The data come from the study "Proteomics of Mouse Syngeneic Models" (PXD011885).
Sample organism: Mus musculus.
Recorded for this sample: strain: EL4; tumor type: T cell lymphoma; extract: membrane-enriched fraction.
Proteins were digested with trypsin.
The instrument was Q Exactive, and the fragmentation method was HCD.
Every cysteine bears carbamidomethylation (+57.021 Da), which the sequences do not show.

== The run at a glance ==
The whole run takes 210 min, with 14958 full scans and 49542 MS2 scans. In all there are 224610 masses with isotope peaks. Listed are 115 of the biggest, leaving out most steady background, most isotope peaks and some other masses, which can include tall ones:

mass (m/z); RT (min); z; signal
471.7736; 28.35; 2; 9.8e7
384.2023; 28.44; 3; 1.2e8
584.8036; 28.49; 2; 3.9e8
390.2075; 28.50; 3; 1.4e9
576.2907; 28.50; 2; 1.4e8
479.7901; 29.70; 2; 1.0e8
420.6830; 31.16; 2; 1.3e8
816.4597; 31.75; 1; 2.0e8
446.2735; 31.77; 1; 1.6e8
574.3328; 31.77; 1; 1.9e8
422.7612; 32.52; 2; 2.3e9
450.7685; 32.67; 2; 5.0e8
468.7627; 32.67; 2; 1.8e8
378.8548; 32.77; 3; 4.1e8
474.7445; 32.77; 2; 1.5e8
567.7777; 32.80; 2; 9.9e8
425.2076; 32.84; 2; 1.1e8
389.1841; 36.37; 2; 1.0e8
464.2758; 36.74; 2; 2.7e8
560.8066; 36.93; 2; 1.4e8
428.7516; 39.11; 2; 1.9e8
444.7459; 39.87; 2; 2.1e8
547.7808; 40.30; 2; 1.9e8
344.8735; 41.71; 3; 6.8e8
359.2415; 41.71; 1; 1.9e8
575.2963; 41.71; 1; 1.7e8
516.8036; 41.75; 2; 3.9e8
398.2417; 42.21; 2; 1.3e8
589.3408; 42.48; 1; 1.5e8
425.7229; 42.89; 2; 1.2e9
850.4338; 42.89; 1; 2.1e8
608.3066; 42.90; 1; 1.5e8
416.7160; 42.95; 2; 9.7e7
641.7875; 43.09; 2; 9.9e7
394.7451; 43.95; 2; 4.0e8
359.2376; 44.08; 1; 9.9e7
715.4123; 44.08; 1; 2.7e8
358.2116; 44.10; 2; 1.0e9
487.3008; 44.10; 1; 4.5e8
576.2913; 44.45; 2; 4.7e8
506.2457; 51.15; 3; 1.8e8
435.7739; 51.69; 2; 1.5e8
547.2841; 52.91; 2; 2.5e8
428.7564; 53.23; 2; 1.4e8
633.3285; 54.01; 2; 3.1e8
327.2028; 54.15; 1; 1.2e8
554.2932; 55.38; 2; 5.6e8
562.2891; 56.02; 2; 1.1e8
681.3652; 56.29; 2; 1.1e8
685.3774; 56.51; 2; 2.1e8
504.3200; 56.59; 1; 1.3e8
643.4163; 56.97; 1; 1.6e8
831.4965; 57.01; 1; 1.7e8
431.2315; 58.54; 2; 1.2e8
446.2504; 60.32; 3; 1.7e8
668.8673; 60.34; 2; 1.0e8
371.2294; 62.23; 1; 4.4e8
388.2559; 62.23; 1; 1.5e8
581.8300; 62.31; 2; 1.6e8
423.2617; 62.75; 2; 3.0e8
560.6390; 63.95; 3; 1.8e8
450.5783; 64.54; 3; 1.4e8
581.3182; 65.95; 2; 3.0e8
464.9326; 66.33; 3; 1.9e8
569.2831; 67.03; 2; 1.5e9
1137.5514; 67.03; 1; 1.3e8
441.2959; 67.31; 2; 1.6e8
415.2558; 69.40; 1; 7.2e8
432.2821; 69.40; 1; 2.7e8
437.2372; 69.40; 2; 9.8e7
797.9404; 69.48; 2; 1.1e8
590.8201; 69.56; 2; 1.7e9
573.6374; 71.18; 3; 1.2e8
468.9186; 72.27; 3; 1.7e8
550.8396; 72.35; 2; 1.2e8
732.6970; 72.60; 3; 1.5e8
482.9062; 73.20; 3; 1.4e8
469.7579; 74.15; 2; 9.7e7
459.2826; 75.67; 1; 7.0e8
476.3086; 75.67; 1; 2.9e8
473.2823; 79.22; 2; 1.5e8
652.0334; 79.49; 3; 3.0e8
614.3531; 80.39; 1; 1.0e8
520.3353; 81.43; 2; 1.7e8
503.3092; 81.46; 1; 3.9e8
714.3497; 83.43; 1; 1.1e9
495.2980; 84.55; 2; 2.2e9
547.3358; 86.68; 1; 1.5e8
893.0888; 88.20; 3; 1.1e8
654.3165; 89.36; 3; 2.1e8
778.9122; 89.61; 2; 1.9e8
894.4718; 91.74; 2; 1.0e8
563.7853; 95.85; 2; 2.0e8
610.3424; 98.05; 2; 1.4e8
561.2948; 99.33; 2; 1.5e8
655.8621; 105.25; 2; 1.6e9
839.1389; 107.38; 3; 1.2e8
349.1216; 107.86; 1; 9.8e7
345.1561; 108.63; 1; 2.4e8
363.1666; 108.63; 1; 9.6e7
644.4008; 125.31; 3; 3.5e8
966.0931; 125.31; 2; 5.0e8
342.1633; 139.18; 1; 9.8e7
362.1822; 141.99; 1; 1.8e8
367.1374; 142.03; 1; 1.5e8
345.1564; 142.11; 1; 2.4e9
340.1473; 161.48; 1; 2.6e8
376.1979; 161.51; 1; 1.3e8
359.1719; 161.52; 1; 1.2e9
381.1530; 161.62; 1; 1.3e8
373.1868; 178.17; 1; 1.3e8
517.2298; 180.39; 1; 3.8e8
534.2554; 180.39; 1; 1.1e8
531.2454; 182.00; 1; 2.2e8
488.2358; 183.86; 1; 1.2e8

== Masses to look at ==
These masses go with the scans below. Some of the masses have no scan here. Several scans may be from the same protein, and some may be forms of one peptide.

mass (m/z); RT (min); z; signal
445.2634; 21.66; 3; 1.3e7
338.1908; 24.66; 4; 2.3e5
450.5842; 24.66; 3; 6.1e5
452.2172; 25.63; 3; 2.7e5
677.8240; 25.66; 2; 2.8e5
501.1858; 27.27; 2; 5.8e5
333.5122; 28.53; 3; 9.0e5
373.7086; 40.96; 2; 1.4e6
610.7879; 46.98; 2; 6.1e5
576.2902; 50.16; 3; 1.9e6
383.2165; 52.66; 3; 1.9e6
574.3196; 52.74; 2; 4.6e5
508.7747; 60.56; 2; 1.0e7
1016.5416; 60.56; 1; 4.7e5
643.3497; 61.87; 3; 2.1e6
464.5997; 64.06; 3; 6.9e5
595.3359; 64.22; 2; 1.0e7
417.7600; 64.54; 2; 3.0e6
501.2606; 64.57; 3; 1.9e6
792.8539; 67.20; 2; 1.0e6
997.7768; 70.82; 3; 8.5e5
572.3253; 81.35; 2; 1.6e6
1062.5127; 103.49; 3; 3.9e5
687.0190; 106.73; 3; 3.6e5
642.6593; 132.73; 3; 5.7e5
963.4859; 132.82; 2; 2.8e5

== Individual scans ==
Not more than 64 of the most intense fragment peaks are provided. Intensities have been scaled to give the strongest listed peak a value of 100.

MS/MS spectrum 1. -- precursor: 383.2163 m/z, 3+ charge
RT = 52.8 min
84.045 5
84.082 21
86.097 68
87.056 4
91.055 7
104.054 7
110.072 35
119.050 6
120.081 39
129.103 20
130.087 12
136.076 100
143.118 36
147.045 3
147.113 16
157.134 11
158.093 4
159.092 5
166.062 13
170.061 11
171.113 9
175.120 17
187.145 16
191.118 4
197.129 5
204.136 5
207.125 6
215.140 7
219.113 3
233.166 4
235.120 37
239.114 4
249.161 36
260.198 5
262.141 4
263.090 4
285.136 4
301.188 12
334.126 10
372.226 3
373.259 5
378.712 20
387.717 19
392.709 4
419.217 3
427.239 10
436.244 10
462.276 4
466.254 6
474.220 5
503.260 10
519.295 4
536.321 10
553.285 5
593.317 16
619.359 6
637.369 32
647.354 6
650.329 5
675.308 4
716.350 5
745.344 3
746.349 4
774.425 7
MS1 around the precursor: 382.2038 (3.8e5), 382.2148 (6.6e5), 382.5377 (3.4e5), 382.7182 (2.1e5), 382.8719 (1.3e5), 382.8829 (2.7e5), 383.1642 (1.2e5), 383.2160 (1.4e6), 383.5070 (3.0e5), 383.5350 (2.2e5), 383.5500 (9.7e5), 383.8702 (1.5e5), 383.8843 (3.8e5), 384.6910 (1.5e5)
Peak annotations: 136.08 = imm Y | 86.10 = imm L/I | 235.12 = internal PH | 249.16 = a2 | 110.07 = imm H | 637.37 = y5 | 378.71 = y6-H2O++ | 387.72 = y6++ | 175.12 = y1 | 427.24 = y7-H2O++ | 536.32 = y4 | 436.24 = y7++ | 774.43 = y6 | 619.36 = y5-H2O | 207.13 = internal PH-CO | 373.26 = y3 | 519.30 = y4-NH3 | 239.11 = internal HT | 158.09 = y1-NH3
Match: YLPHTYVVR
Confidence: 99%

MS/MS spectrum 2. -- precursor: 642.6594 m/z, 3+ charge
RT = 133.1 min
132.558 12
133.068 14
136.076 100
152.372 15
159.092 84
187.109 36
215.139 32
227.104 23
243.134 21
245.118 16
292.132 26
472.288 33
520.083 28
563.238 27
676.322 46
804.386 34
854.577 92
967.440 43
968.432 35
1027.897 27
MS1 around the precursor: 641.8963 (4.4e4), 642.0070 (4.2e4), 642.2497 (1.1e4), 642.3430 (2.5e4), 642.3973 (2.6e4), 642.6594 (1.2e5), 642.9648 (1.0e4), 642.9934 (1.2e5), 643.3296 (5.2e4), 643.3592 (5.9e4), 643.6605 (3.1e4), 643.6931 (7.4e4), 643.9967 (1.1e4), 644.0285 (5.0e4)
Peak annotations: 136.08 = imm Y | 676.32 = y5 | 967.44 = y7 | 187.11 = a2 | 804.39 = y6 | 563.24 = y4
Match: DVSNLGIFIYQLCNNR
Confidence: 90%

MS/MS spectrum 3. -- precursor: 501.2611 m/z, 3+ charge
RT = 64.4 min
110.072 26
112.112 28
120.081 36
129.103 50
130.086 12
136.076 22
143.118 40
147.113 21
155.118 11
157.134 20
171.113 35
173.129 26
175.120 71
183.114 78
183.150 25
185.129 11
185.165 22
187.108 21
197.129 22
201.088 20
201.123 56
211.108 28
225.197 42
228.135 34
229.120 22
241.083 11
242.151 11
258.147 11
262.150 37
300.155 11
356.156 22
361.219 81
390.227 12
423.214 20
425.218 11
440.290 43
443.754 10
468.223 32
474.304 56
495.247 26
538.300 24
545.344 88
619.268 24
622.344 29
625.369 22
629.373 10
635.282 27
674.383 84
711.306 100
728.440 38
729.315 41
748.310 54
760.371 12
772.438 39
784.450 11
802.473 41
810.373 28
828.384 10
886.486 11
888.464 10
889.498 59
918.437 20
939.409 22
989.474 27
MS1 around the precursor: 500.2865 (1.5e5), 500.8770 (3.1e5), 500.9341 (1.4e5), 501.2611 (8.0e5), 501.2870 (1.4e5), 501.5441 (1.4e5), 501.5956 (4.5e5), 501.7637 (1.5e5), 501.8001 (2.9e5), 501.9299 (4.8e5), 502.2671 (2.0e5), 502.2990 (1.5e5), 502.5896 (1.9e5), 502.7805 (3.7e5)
Peak annotations: 711.31 = b6-H2O | 545.34 = y5 | 674.38 = y6 | 361.22 = y3 | 175.12 = y1 | 474.30 = y4 | 729.32 = b6 | 262.15 = y2 | 468.22 = b4-H2O | 622.34 = y11++ | 810.37 = b7-H2O | 495.25 = parent-H2O+++ | 939.41 = b8-H2O | 356.16 = b6-H2O++ | 241.08 = b2-H2O | 828.38 = b7
Match: EEARQDVEALVSR
Confidence: 99%
Likely also present: VAEVLAGEGHLYSR [z=3] - 171.11 = b2 | 300.16 = b3 | 538.30 = y4 | 918.44 = y8 | 989.47 = y9

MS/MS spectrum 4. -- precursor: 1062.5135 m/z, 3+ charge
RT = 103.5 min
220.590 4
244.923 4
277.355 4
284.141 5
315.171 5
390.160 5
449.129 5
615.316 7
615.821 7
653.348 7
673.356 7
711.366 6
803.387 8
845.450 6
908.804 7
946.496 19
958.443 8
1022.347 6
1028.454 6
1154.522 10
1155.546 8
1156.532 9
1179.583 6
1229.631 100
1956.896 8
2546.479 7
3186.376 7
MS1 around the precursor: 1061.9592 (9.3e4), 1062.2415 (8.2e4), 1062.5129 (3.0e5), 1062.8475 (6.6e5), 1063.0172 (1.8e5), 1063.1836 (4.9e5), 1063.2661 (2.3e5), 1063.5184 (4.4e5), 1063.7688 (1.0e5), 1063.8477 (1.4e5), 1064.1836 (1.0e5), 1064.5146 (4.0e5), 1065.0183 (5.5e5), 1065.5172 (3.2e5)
Peak annotations: 1229.63 = y12 | 946.50 = y10 | 1154.52 = b10 | 1956.90 = b17 | 615.82 = y12++ isotope | 615.32 = y12++ | 673.36 = y7 | 845.45 = y9 | 284.14 = internal PW
Match: SSMYSQEEVLGKEPEYVPWTATSGPSGIR
Confidence: 60%

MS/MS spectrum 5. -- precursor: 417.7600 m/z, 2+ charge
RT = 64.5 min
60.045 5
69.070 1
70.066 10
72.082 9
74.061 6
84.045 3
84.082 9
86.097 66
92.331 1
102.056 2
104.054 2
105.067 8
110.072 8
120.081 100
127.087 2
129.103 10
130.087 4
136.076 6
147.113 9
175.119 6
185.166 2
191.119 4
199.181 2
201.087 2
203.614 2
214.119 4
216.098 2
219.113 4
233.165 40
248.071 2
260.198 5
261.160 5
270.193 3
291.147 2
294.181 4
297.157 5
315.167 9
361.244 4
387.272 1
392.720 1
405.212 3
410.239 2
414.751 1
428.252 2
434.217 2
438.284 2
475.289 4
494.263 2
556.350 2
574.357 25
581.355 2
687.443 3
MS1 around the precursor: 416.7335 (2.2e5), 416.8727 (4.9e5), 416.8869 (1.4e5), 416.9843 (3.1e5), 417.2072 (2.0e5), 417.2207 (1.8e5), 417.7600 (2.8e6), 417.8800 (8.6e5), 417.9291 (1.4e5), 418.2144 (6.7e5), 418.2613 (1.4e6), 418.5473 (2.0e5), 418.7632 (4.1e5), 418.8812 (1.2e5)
Peak annotations: 120.08 = imm F | 86.10 = imm L/I | 233.17 = a2 | 574.36 = y5 | 129.10 = y1-H2O | 72.08 = imm V | 147.11 = y1 | 315.17 = internal VNT | 84.08 = imm K-NH3 | 74.06 = imm T | 297.16 = internal VNT-H2O | 261.16 = b2 | 260.20 = y2 | 475.29 = y4 | 130.09 = y1-NH3 | 361.24 = y3 | 214.12 = internal VN | 687.44 = y6 | 428.25 = internal IVNT | 556.35 = y5-H2O | 216.10 = internal NT
Match: FIVNTLK
Confidence: 98%

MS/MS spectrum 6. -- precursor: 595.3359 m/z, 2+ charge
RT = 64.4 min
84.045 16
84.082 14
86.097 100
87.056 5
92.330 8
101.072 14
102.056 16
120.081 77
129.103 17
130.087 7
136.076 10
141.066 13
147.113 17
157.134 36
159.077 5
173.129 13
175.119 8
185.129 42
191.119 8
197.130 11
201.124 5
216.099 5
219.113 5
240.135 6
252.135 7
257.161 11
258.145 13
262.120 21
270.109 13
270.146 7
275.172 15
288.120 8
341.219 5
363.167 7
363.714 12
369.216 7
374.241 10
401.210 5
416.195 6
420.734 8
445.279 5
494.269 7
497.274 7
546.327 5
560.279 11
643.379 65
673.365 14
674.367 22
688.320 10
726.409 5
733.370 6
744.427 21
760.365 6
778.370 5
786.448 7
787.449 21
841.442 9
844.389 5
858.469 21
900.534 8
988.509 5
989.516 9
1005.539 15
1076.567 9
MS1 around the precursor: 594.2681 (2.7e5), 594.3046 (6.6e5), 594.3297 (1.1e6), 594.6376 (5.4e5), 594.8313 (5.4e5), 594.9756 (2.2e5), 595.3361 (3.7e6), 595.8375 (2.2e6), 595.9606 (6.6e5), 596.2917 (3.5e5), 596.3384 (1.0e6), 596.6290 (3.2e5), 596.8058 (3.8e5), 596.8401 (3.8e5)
Peak annotations: 86.10 = imm L/I | 120.08 = imm F | 643.38 = y6 | 185.13 = b2 | 157.13 = a2 | 262.12 = internal FN | 744.43 = y7 | 858.47 = y8 | 147.11 = y1 | 129.10 = y1-H2O | 84.05 = imm Q-NH3 | 1005.54 = y9 | 275.17 = y2 | 84.08 = imm K-NH3 | 101.07 = imm Q | 258.15 = y2-NH3 | 363.71 = y7-H2O++ | 257.16 = y2-H2O | 374.24 = y3 | 1076.57 = y10 | 841.44 = y8-NH3 | 191.12 = internal AF-CO | 420.73 = y8-H2O++ | 494.27 = y9-H2O++ | 369.22 = internal PTAV | 252.14 = internal PTA-H2O | 497.27 = internal PTAVQ | 270.15 = internal PTA | 130.09 = y1-NH3 | 363.17 = internal FNT | 219.11 = internal AF | 445.28 = y4 | 216.10 = internal NT | 546.33 = y5 | 87.06 = imm N | 726.41 = y7-H2O | 988.51 = y9-NH3
Match: IAFNTPTAVQK
Confidence: 99%
Likely also present: GTELLLQQER [z=2] - 159.08 = b2 | 175.12 = y1 | 288.12 = b3 | 560.28 = y4 | 673.37 = y5 | 786.45 = y6

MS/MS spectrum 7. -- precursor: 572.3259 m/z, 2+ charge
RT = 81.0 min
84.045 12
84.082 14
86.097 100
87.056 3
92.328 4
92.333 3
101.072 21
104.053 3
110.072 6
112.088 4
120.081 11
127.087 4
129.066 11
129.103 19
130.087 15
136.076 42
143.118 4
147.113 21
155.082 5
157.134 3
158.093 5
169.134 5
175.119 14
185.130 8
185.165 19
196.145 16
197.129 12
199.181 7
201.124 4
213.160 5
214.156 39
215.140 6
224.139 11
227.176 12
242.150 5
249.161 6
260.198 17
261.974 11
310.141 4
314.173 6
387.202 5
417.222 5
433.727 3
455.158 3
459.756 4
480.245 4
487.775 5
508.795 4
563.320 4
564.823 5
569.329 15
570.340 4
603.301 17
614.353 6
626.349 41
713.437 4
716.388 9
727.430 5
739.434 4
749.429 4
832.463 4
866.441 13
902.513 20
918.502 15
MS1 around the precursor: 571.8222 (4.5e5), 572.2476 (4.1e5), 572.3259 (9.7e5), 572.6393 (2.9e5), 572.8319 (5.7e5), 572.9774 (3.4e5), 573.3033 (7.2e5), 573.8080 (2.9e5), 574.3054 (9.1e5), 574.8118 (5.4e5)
Peak annotations: 86.10 = imm L/I | 136.08 = imm Y | 626.35 = y6 | 214.16 = a2 | 101.07 = a1 | 147.11 = y1 | 902.51 = y8 | 129.10 = y1-H2O | 260.20 = y2 | 569.33 = y5 | 130.09 = y1-NH3 | 84.08 = imm K-NH3 | 866.44 = b8-H2O | 84.05 = imm Q-NH3 | 224.14 = b2-H2O | 387.20 = b3-H2O | 242.15 = b2 | 155.08 = internal GP | 127.09 = internal GP-CO | 563.32 = parent-H2O++ | 739.43 = y7 | 310.14 = internal PPD
Match: QIYIGPPDIK
Confidence: 99%

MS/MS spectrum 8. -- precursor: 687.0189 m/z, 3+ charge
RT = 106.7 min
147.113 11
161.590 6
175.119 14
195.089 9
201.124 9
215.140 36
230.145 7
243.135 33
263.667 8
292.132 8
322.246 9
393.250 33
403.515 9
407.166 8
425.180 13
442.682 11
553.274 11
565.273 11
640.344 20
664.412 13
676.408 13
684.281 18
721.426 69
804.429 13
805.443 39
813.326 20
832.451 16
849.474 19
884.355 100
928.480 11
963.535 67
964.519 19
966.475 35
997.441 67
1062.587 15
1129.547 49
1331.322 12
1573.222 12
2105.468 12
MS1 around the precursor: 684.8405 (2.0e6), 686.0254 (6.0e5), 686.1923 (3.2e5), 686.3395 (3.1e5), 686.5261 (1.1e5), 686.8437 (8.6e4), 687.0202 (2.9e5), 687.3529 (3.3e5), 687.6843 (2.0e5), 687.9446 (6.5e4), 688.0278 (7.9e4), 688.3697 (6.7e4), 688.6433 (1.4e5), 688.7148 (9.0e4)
Peak annotations: 884.36 = b8 | 721.43 = y7 | 963.54 = y9 | 997.44 = b9 | 393.25 = y3 | 813.33 = b7 | 849.47 = y8 | 684.28 = b6 | 832.45 = y8-NH3 | 1062.59 = y10 | 664.41 = y6 | 425.18 = b4 | 147.11 = y1 | 442.68 = b8++ | 195.09 = b2 | 201.12 = internal SI | 407.17 = b7++
Match: GHTECVEALVNQGASIFVK
Confidence: 99%

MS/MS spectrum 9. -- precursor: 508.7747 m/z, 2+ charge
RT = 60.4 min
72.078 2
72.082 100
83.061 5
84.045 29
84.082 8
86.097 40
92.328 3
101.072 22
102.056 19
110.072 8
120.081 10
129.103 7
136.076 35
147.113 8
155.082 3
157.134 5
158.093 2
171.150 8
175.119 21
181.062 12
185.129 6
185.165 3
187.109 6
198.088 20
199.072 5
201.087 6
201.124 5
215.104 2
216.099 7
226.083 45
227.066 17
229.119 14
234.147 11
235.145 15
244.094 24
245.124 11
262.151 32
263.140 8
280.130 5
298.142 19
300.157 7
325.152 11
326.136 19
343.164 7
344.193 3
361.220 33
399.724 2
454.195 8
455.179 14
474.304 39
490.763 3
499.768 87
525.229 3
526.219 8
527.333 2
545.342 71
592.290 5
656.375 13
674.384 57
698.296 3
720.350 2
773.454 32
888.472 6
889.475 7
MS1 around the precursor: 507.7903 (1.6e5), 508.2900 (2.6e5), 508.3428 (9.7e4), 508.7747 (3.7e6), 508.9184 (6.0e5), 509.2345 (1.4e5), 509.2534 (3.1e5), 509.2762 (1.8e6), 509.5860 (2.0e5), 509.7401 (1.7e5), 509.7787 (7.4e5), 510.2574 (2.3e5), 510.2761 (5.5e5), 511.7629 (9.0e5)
Relative to scan 3, the neutral mass is about 485.23 Da lighter. Shared peaks include that scan's y1, y2, y3, y4, y5 and y6. Moved by the same mass: that scan's b6 to 244.09 (b2 here), b7 to 343.16 (b3 here).
Peak annotations: 72.08 = imm V | 499.77 = parent-H2O++ | 545.34 = y5 | 674.38 = y6 | 226.08 = b2-H2O | 86.10 = imm L/I | 474.30 = y4 | 361.22 = y3 | 773.45 = y7 | 262.15 = y2 | 84.05 = imm E-H2O | 244.09 = b2 | 101.07 = a1 | 175.12 = y1 | 102.06 = imm E | 326.14 = b3-NH3 | 227.07 = b2-NH3 | 229.12 = internal VE | 455.18 = b4-NH3 | 656.38 = y6-H2O | 245.12 = y2-NH3 | 325.15 = b3-H2O | 454.20 = b4-H2O | 526.22 = b5-NH3 | 300.16 = internal VEA | 216.10 = a2 | 343.16 = b3 | 889.48 = y8 isotope | 888.47 = y8 | 185.13 = internal AL | 187.11 = internal VS | 201.09 = internal EA | 201.12 = internal VE-CO | 157.13 = internal AL-CO | 525.23 = b5-H2O | 344.19 = y3-NH3 | 527.33 = y5-H2O | 158.09 = y1-NH3 | 215.10 = internal DV
Match: QDVEALVSR
Confidence: 99%

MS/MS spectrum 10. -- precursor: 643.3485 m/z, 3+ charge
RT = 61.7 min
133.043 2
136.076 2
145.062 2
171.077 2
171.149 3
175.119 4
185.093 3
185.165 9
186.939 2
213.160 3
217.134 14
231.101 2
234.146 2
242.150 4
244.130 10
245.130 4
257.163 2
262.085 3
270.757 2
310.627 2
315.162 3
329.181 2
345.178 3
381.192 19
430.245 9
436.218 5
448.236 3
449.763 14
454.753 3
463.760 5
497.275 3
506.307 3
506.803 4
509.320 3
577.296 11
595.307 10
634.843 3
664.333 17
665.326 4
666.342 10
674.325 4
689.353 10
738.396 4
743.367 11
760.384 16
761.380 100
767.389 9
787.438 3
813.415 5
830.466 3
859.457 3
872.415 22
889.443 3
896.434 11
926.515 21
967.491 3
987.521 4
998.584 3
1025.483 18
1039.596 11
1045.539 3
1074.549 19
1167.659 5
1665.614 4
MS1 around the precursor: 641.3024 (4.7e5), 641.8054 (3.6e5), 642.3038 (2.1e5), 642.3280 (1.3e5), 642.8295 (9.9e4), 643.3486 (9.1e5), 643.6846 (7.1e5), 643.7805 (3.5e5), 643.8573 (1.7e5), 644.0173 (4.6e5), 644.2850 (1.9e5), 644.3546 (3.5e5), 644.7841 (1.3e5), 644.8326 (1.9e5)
Peak annotations: 761.38 = y8 | 872.42 = y9-NH3 | 926.52 = b10 | 381.19 = y8++ | 664.33 = y7 | 217.13 = a2 | 743.37 = y8-H2O | 1039.60 = b11 | 577.30 = y6 | 430.25 = b4 | 813.42 = b9 | 463.76 = b10++ | 1167.66 = b12 | 436.22 = y9-H2O++ | 738.40 = b8-H2O | 245.13 = b2 | 242.15 = internal LQ | 889.44 = y9 | 497.28 = internal PAGTGL | 345.18 = y3-NH3 | 185.09 = internal PS | 454.75 = b10-H2O++ | 234.15 = y2 | 329.18 = internal GTGL | 145.06 = internal SG
Match: PFGKPAGTGLLQPSGGTQSK
Confidence: 90%

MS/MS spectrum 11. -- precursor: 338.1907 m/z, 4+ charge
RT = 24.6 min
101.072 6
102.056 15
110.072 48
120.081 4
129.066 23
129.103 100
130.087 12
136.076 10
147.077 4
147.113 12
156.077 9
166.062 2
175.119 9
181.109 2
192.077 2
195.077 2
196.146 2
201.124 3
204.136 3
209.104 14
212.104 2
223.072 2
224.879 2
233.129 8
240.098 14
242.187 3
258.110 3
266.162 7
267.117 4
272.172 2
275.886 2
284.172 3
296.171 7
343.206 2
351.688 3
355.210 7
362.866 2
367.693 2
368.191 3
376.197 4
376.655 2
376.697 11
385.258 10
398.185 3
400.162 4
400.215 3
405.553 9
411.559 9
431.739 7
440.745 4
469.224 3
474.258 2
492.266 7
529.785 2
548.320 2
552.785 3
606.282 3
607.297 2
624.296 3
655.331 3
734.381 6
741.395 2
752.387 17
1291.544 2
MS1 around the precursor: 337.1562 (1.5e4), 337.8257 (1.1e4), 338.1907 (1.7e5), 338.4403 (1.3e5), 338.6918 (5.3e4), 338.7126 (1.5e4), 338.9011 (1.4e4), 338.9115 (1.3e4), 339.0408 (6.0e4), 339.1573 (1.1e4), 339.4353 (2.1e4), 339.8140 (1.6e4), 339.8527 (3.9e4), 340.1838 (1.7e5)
Peak annotations: 129.10 = y1-H2O | 110.07 = imm H | 752.39 = y6 | 102.06 = imm E | 130.09 = y1-NH3 | 147.11 = y1 | 376.70 = y6++ | 136.08 = imm Y | 355.21 = y3 | 266.16 = y2-H2O | 492.27 = y4 | 101.07 = imm Q | 440.75 = y7++ | 655.33 = y5 | 284.17 = y2 | 398.19 = internal PYH | 469.22 = internal PYHA | 606.28 = internal PYHAH | 201.12 = a2 | 474.26 = y4-H2O
Match: VEQLKPYHAHK
Confidence: 99%

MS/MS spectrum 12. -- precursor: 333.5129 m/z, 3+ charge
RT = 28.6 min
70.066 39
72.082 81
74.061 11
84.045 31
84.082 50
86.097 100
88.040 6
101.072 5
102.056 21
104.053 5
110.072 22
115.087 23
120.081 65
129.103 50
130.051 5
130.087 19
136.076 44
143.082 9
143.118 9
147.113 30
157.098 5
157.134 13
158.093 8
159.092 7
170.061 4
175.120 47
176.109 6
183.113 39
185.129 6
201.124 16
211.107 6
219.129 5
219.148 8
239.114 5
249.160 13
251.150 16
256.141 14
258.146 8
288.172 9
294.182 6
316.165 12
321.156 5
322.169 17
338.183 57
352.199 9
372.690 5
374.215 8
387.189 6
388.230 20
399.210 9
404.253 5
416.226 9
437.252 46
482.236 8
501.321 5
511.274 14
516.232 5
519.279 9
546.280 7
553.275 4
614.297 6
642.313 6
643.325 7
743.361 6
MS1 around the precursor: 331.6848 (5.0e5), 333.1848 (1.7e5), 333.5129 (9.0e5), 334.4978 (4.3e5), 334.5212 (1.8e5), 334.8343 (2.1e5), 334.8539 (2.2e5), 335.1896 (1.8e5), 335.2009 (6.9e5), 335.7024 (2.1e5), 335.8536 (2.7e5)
Peak annotations: 86.10 = imm L/I | 175.12 = y1 | 84.05 = imm Q-NH3 | 115.09 = a2 | 110.07 = imm H | 256.14 = y4++ | 511.27 = y4 | 74.06 = imm T | 143.08 = b2 | 374.22 = y3 | 158.09 = y1-NH3 | 743.36 = y6 | 642.31 = y5 | 104.05 = imm M | 101.07 = imm Q
Match: AALTMHQAR
Confidence: 99%

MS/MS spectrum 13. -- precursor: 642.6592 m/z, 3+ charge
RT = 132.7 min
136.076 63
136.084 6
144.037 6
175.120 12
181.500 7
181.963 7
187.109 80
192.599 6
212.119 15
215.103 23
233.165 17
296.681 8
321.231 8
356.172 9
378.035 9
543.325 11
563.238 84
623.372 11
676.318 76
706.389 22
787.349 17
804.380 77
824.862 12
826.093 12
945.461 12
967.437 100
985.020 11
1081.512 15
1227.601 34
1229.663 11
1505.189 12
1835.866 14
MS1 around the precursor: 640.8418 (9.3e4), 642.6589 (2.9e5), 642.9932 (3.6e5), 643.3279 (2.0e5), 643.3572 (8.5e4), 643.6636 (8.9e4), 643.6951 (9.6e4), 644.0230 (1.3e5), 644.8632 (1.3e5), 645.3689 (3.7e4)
The same precursor as scan 2 and at about the same time. Recurring here: that scan's y4, y5, y6 and y7.
Peak annotations: 967.44 = y7 | 563.24 = y4 | 187.11 = a2 | 804.38 = y6 | 676.32 = y5 | 136.08 = imm Y | 1227.60 = y9 | 215.10 = b2 | 787.35 = y6-NH3 | 175.12 = y1
Match: DVSNLGIFIYQLCNNR
Confidence: 90%

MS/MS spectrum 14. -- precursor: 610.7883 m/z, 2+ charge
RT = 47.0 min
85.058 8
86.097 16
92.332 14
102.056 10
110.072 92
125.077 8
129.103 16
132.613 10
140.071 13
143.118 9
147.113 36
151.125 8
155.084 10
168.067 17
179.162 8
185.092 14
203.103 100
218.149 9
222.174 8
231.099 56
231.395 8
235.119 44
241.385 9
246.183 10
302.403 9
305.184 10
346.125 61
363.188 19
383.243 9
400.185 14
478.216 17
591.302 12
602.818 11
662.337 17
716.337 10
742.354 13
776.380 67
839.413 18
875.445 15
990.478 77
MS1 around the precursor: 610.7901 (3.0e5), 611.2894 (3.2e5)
Peak annotations: 203.10 = a2 | 990.48 = y9 | 776.38 = y7 | 346.13 = b3 | 231.10 = b2 | 147.11 = y1 | 363.19 = y3 | 478.22 = y4 | 662.34 = y6 | 86.10 = imm L/I | 129.10 = y1-H2O | 875.45 = y8 | 400.19 = internal DVNA | 591.30 = y5 | 102.06 = imm E
Match: TEDVNALDSEK
Confidence: 99%

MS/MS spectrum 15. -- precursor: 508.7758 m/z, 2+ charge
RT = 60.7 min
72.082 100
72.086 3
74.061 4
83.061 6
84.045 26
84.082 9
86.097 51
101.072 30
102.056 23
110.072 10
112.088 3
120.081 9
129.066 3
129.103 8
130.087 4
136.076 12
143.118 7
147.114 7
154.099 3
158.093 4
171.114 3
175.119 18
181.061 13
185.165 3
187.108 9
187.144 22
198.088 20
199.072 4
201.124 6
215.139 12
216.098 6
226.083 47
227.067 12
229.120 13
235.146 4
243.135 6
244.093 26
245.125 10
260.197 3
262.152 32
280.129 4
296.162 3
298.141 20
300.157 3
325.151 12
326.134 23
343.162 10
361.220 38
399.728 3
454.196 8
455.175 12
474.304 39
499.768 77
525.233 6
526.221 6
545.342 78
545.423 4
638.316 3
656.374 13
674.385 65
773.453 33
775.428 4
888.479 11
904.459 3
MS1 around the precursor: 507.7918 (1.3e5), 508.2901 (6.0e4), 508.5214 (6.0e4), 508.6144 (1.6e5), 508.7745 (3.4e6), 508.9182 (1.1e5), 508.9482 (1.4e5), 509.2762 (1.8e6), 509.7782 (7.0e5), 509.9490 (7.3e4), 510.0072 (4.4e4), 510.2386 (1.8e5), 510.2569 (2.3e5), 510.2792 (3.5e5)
The same precursor as scan 9 and at about the same time. Recurring here: scan 9's y1, y2, y3, y4, y5, y6, y7 and y8.
Peak annotations: 72.08 = imm V | 545.34 = y5 | 499.77 = parent-H2O++ | 674.39 = y6 | 86.10 = imm L/I | 226.08 = b2-H2O | 474.30 = y4 | 361.22 = y3 | 773.45 = y7 | 262.15 = y2 | 101.07 = a1 | 244.09 = b2 | 84.05 = imm E-H2O | 326.13 = b3-NH3 | 102.06 = imm E | 175.12 = y1 | 656.37 = y6-H2O | 229.12 = internal VE | 455.18 = b4-NH3 | 227.07 = b2-NH3 | 325.15 = b3-H2O | 888.48 = y8 | 245.13 = y2-NH3 | 343.16 = b3 | 187.11 = internal VS | 454.20 = b4-H2O | 216.10 = a2 | 525.23 = b5-H2O | 201.12 = internal VE-CO | 158.09 = y1-NH3 | 112.09 = imm R-NH3 | 638.32 = b6-H2O | 300.16 = internal VEA
Match: QDVEALVSR
Confidence: 99%

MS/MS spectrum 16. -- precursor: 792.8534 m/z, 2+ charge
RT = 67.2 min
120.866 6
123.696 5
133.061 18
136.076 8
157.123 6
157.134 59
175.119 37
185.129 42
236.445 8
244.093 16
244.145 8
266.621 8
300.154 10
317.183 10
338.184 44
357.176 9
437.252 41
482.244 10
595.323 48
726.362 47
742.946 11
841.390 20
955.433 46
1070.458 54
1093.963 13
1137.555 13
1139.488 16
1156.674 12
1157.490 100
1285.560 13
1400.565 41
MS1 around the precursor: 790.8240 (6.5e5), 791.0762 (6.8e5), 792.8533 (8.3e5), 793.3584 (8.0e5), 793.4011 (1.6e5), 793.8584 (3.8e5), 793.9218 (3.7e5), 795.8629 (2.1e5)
Peak annotations: 1157.49 = y10 | 157.13 = a2 | 1070.46 = y9 | 595.32 = y5 | 726.36 = y6 | 955.43 = y8 | 338.18 = y2 | 185.13 = b2 | 437.25 = y3 | 1400.57 = y12 | 175.12 = y1 | 841.39 = y7 | 1139.49 = y10-H2O | 244.09 = internal DQ | 1285.56 = y11 | 300.15 = b3 | 357.18 = internal LDQ | 136.08 = imm Y
Match: ALDQSDNDMSAVYR
Confidence: 99%

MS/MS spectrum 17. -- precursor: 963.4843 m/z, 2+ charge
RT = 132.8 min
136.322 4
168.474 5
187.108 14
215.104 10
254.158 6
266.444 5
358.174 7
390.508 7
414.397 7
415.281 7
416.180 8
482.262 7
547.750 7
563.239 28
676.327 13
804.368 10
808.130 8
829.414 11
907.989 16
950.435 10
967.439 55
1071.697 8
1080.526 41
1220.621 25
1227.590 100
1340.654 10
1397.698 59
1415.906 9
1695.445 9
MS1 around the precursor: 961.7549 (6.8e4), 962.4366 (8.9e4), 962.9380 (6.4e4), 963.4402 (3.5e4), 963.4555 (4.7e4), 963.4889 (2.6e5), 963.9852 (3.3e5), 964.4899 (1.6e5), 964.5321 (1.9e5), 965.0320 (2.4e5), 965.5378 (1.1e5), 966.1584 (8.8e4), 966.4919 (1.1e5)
The same neutral mass as scan 13, at another charge and at about the same time. The peaks in common include scan 13's b2, y4, y5, y6, y7 and y9.
Peak annotations: 1227.59 = y9 | 1397.70 = y11 | 967.44 = y7 | 1080.53 = y8 | 563.24 = y4 | 187.11 = a2 | 676.33 = y5 | 829.41 = b8-NH3 | 215.10 = b2 | 1340.65 = y10 | 804.37 = y6 | 416.18 = b4
Match: DVSNLGIFIYQLCNNR
Confidence: 99%

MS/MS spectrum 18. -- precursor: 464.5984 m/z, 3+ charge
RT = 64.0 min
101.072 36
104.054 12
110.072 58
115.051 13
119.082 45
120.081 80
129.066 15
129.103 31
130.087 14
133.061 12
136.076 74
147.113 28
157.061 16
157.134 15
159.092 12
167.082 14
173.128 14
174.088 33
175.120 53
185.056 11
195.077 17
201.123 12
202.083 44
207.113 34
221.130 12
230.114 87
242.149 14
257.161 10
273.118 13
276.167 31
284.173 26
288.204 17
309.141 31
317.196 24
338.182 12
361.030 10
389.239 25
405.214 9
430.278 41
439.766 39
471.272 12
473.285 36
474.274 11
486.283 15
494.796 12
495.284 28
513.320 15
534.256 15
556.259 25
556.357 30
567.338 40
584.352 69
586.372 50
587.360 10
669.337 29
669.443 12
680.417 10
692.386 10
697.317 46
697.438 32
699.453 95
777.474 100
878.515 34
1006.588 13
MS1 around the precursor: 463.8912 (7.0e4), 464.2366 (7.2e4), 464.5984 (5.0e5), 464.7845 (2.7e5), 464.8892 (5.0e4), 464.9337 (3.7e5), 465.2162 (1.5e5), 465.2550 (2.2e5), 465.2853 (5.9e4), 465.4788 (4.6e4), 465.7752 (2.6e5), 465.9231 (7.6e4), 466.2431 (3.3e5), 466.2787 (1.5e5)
Peak annotations: 777.47 = y7 | 110.07 = imm H | 175.12 = y1 | 202.08 = b2 | 430.28 = y4 | 567.34 = y5 | 439.77 = y8++ | 101.07 = imm Q | 878.52 = y8 | 174.09 = a2 | 495.28 = y9-NH3++ | 284.17 = y5++ | 389.24 = y7++ | 317.20 = y3 | 273.12 = b3 | 1006.59 = y9 | 494.80 = y9-H2O++ | 185.06 = b2-NH3 | 680.42 = y6
Match: NSALQTPLHIAAR
Confidence: 99%

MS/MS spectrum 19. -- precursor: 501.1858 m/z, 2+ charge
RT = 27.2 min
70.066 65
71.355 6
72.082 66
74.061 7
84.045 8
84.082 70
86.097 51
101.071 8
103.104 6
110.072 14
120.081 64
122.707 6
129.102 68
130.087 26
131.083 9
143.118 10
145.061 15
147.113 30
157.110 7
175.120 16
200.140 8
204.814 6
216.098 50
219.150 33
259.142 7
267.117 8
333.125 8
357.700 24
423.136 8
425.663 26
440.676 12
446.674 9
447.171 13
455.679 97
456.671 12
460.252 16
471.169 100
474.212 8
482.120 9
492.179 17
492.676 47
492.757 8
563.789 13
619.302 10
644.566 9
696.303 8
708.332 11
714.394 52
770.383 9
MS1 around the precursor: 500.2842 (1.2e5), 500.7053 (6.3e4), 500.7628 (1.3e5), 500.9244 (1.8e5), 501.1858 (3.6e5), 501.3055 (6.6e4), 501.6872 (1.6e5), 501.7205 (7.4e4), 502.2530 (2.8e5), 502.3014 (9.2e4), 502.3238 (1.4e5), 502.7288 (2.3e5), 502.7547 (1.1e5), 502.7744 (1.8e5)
Peak annotations: no assignments
Match: none found

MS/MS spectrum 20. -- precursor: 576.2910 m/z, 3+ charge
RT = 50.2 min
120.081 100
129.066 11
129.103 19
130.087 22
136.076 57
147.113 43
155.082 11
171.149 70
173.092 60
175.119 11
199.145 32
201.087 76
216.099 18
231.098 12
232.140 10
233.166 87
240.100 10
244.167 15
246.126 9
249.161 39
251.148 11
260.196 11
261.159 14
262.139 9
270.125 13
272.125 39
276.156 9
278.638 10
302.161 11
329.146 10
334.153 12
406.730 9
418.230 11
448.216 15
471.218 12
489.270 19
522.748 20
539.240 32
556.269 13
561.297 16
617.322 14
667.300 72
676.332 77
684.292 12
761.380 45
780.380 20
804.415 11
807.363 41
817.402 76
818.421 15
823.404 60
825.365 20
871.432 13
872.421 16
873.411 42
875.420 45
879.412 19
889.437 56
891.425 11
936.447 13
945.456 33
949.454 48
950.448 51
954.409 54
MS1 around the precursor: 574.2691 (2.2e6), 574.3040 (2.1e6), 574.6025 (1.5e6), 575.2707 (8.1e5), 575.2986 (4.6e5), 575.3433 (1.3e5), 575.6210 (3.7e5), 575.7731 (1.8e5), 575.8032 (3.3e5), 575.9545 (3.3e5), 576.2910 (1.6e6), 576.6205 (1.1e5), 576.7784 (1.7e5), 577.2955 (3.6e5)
Peak annotations: no assignments
Match: no confident match
Several fragments fit a peptide of similar m/z: HLCQQLQAEQAAAEK [z=3] - 147.11 = y1 | 251.15 = b2 | 276.16 = y2 | 418.23 = y4 | 489.27 = y5 | 539.24 = b4 | 617.32 = y6 | 667.30 = b5 | 780.38 = b6 | 817.40 = y8

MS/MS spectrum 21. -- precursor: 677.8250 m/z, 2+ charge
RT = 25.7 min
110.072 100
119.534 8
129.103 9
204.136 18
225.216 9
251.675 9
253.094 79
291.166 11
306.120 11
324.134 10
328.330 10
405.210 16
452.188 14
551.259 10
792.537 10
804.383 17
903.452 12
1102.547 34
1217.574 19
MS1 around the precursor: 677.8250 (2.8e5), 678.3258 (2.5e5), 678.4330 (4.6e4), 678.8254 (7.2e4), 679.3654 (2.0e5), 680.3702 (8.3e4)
Peak annotations: 110.07 = imm H | 253.09 = b2 | 1102.55 = y11 | 1217.57 = y12 | 204.14 = y2 | 804.38 = y8 | 405.21 = y4 | 452.19 = b4 | 903.45 = y9 | 291.17 = y3 | 306.12 = b3-H2O | 551.26 = b5 | 324.13 = b3 | 129.10 = y1-H2O
Match: HDAQVNAVDNSGK
Confidence: 99%

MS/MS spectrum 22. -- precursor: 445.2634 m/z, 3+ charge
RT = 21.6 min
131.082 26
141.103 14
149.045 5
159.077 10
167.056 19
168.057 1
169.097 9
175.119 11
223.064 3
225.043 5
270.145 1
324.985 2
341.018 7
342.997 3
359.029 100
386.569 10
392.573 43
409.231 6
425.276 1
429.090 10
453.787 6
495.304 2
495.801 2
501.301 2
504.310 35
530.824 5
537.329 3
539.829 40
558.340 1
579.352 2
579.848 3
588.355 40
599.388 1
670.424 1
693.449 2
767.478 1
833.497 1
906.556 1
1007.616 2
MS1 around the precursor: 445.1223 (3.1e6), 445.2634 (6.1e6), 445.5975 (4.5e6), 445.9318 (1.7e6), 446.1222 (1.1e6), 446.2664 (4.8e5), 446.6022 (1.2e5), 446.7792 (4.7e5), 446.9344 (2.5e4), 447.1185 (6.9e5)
Peak annotations: 392.57 = y10+++ | 588.36 = y10++ | 539.83 = y9++ | 504.31 = y4 | 131.08 = a2 | 159.08 = b2 | 579.85 = y10-NH3++
Match: SAPQPHLVPFLK
Confidence: 60%

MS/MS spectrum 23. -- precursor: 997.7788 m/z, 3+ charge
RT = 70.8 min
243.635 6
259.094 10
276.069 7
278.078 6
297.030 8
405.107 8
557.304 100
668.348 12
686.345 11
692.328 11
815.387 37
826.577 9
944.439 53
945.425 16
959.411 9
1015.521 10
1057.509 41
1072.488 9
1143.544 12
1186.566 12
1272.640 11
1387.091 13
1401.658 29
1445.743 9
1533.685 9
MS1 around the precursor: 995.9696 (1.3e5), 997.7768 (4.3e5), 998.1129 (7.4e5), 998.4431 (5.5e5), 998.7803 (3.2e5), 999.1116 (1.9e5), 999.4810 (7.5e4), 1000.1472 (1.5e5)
Peak annotations: 557.30 = y6 | 944.44 = y9 | 1057.51 = y10 | 815.39 = y8 | 1401.66 = b12 | 1387.09 = y24-H2O++ | 1186.57 = y11 | 668.35 = y7-H2O | 1143.54 = b10 | 692.33 = b12-H2O++ | 686.35 = y7 | 259.09 = internal EE | 1015.52 = b9 | 405.11 = internal ECD
Match: VTEGTIREEQEECDEELEEEPGQGAK
Confidence: 90%

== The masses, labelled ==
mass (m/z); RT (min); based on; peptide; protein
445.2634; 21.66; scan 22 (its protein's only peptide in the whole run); SAPQPHLVPFLK (uncertain); Taf4b, if the peptide is right (rests on one peptide)
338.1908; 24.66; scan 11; VEQLKPYHAHK; Glyr1
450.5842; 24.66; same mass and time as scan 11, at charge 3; VEQLKPYHAHK; Glyr1
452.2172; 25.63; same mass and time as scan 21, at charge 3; HDAQVNAVDNSGK; Ankrd44
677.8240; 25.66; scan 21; HDAQVNAVDNSGK; Ankrd44
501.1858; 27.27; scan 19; not assigned; -
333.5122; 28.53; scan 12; AALTMHQAR; Rusf1
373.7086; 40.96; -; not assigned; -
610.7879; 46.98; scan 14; TEDVNALDSEK; Ankrd44
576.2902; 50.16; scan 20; not assigned; -
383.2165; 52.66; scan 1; YLPHTYVVR; Itm2a
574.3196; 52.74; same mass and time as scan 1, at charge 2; YLPHTYVVR; Itm2a
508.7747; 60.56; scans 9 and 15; QDVEALVSR; Itm2a
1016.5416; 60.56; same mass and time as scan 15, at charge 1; QDVEALVSR; Itm2a
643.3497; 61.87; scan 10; PFGKPAGTGLLQPSGGTQSK; Rpa1
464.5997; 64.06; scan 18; NSALQTPLHIAAR; Ankrd44
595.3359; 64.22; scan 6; IAFNTPTAVQK; Itm2a
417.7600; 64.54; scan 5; FIVNTLK; Rpa1 (or a close relative)
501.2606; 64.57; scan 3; EEARQDVEALVSR; Itm2a
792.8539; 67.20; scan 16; ALDQSDNDMSAVYR; Glyr1
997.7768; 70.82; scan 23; VTEGTIREEQEECDEELEEEPGQGAK; Epb41l2
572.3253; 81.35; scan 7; QIYIGPPDIK; Afg3l1
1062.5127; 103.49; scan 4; SSMYSQEEVLGKEPEYVPWTATSGPSGIR (uncertain); Nup133, if the peptide is right
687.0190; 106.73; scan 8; GHTECVEALVNQGASIFVK; Ankrd44
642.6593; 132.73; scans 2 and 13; DVSNLGIFIYQLCNNR; Itm2a
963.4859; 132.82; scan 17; DVSNLGIFIYQLCNNR; Itm2a

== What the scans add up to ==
- Scans 1, 2, 3, 6, 9, 13, 15 and 17: 5 peptides of Integral membrane protein 2A (Itm2a, Q61500). These scans cover residues 4-27, 188-196 and 207-222 of its 263 residues.
- Scans 5 and 10: 2 peptides of Replication protein A 70 kDa DNA-binding subunit (Rpa1, Q8VEE4). These scans cover residues 82-88 and 173-192 of its 623 residues. 1 of the peptides could also come from a close relative.
- Scans 8, 14, 18 and 21: 4 peptides of Serine/threonine-protein phosphatase 6 regulatory ankyrin repeat subunit B (Ankrd44, B2RXR6). These scans cover residues 31-41, 611-629, 861-873 and 939-951 of its 993 residues.
- Scans 11 and 16: 2 peptides of Cytokine-like nuclear factor N-PAC (Glyr1, Q922P9). These scans cover residues 57-67 and 529-542 of its 546 residues.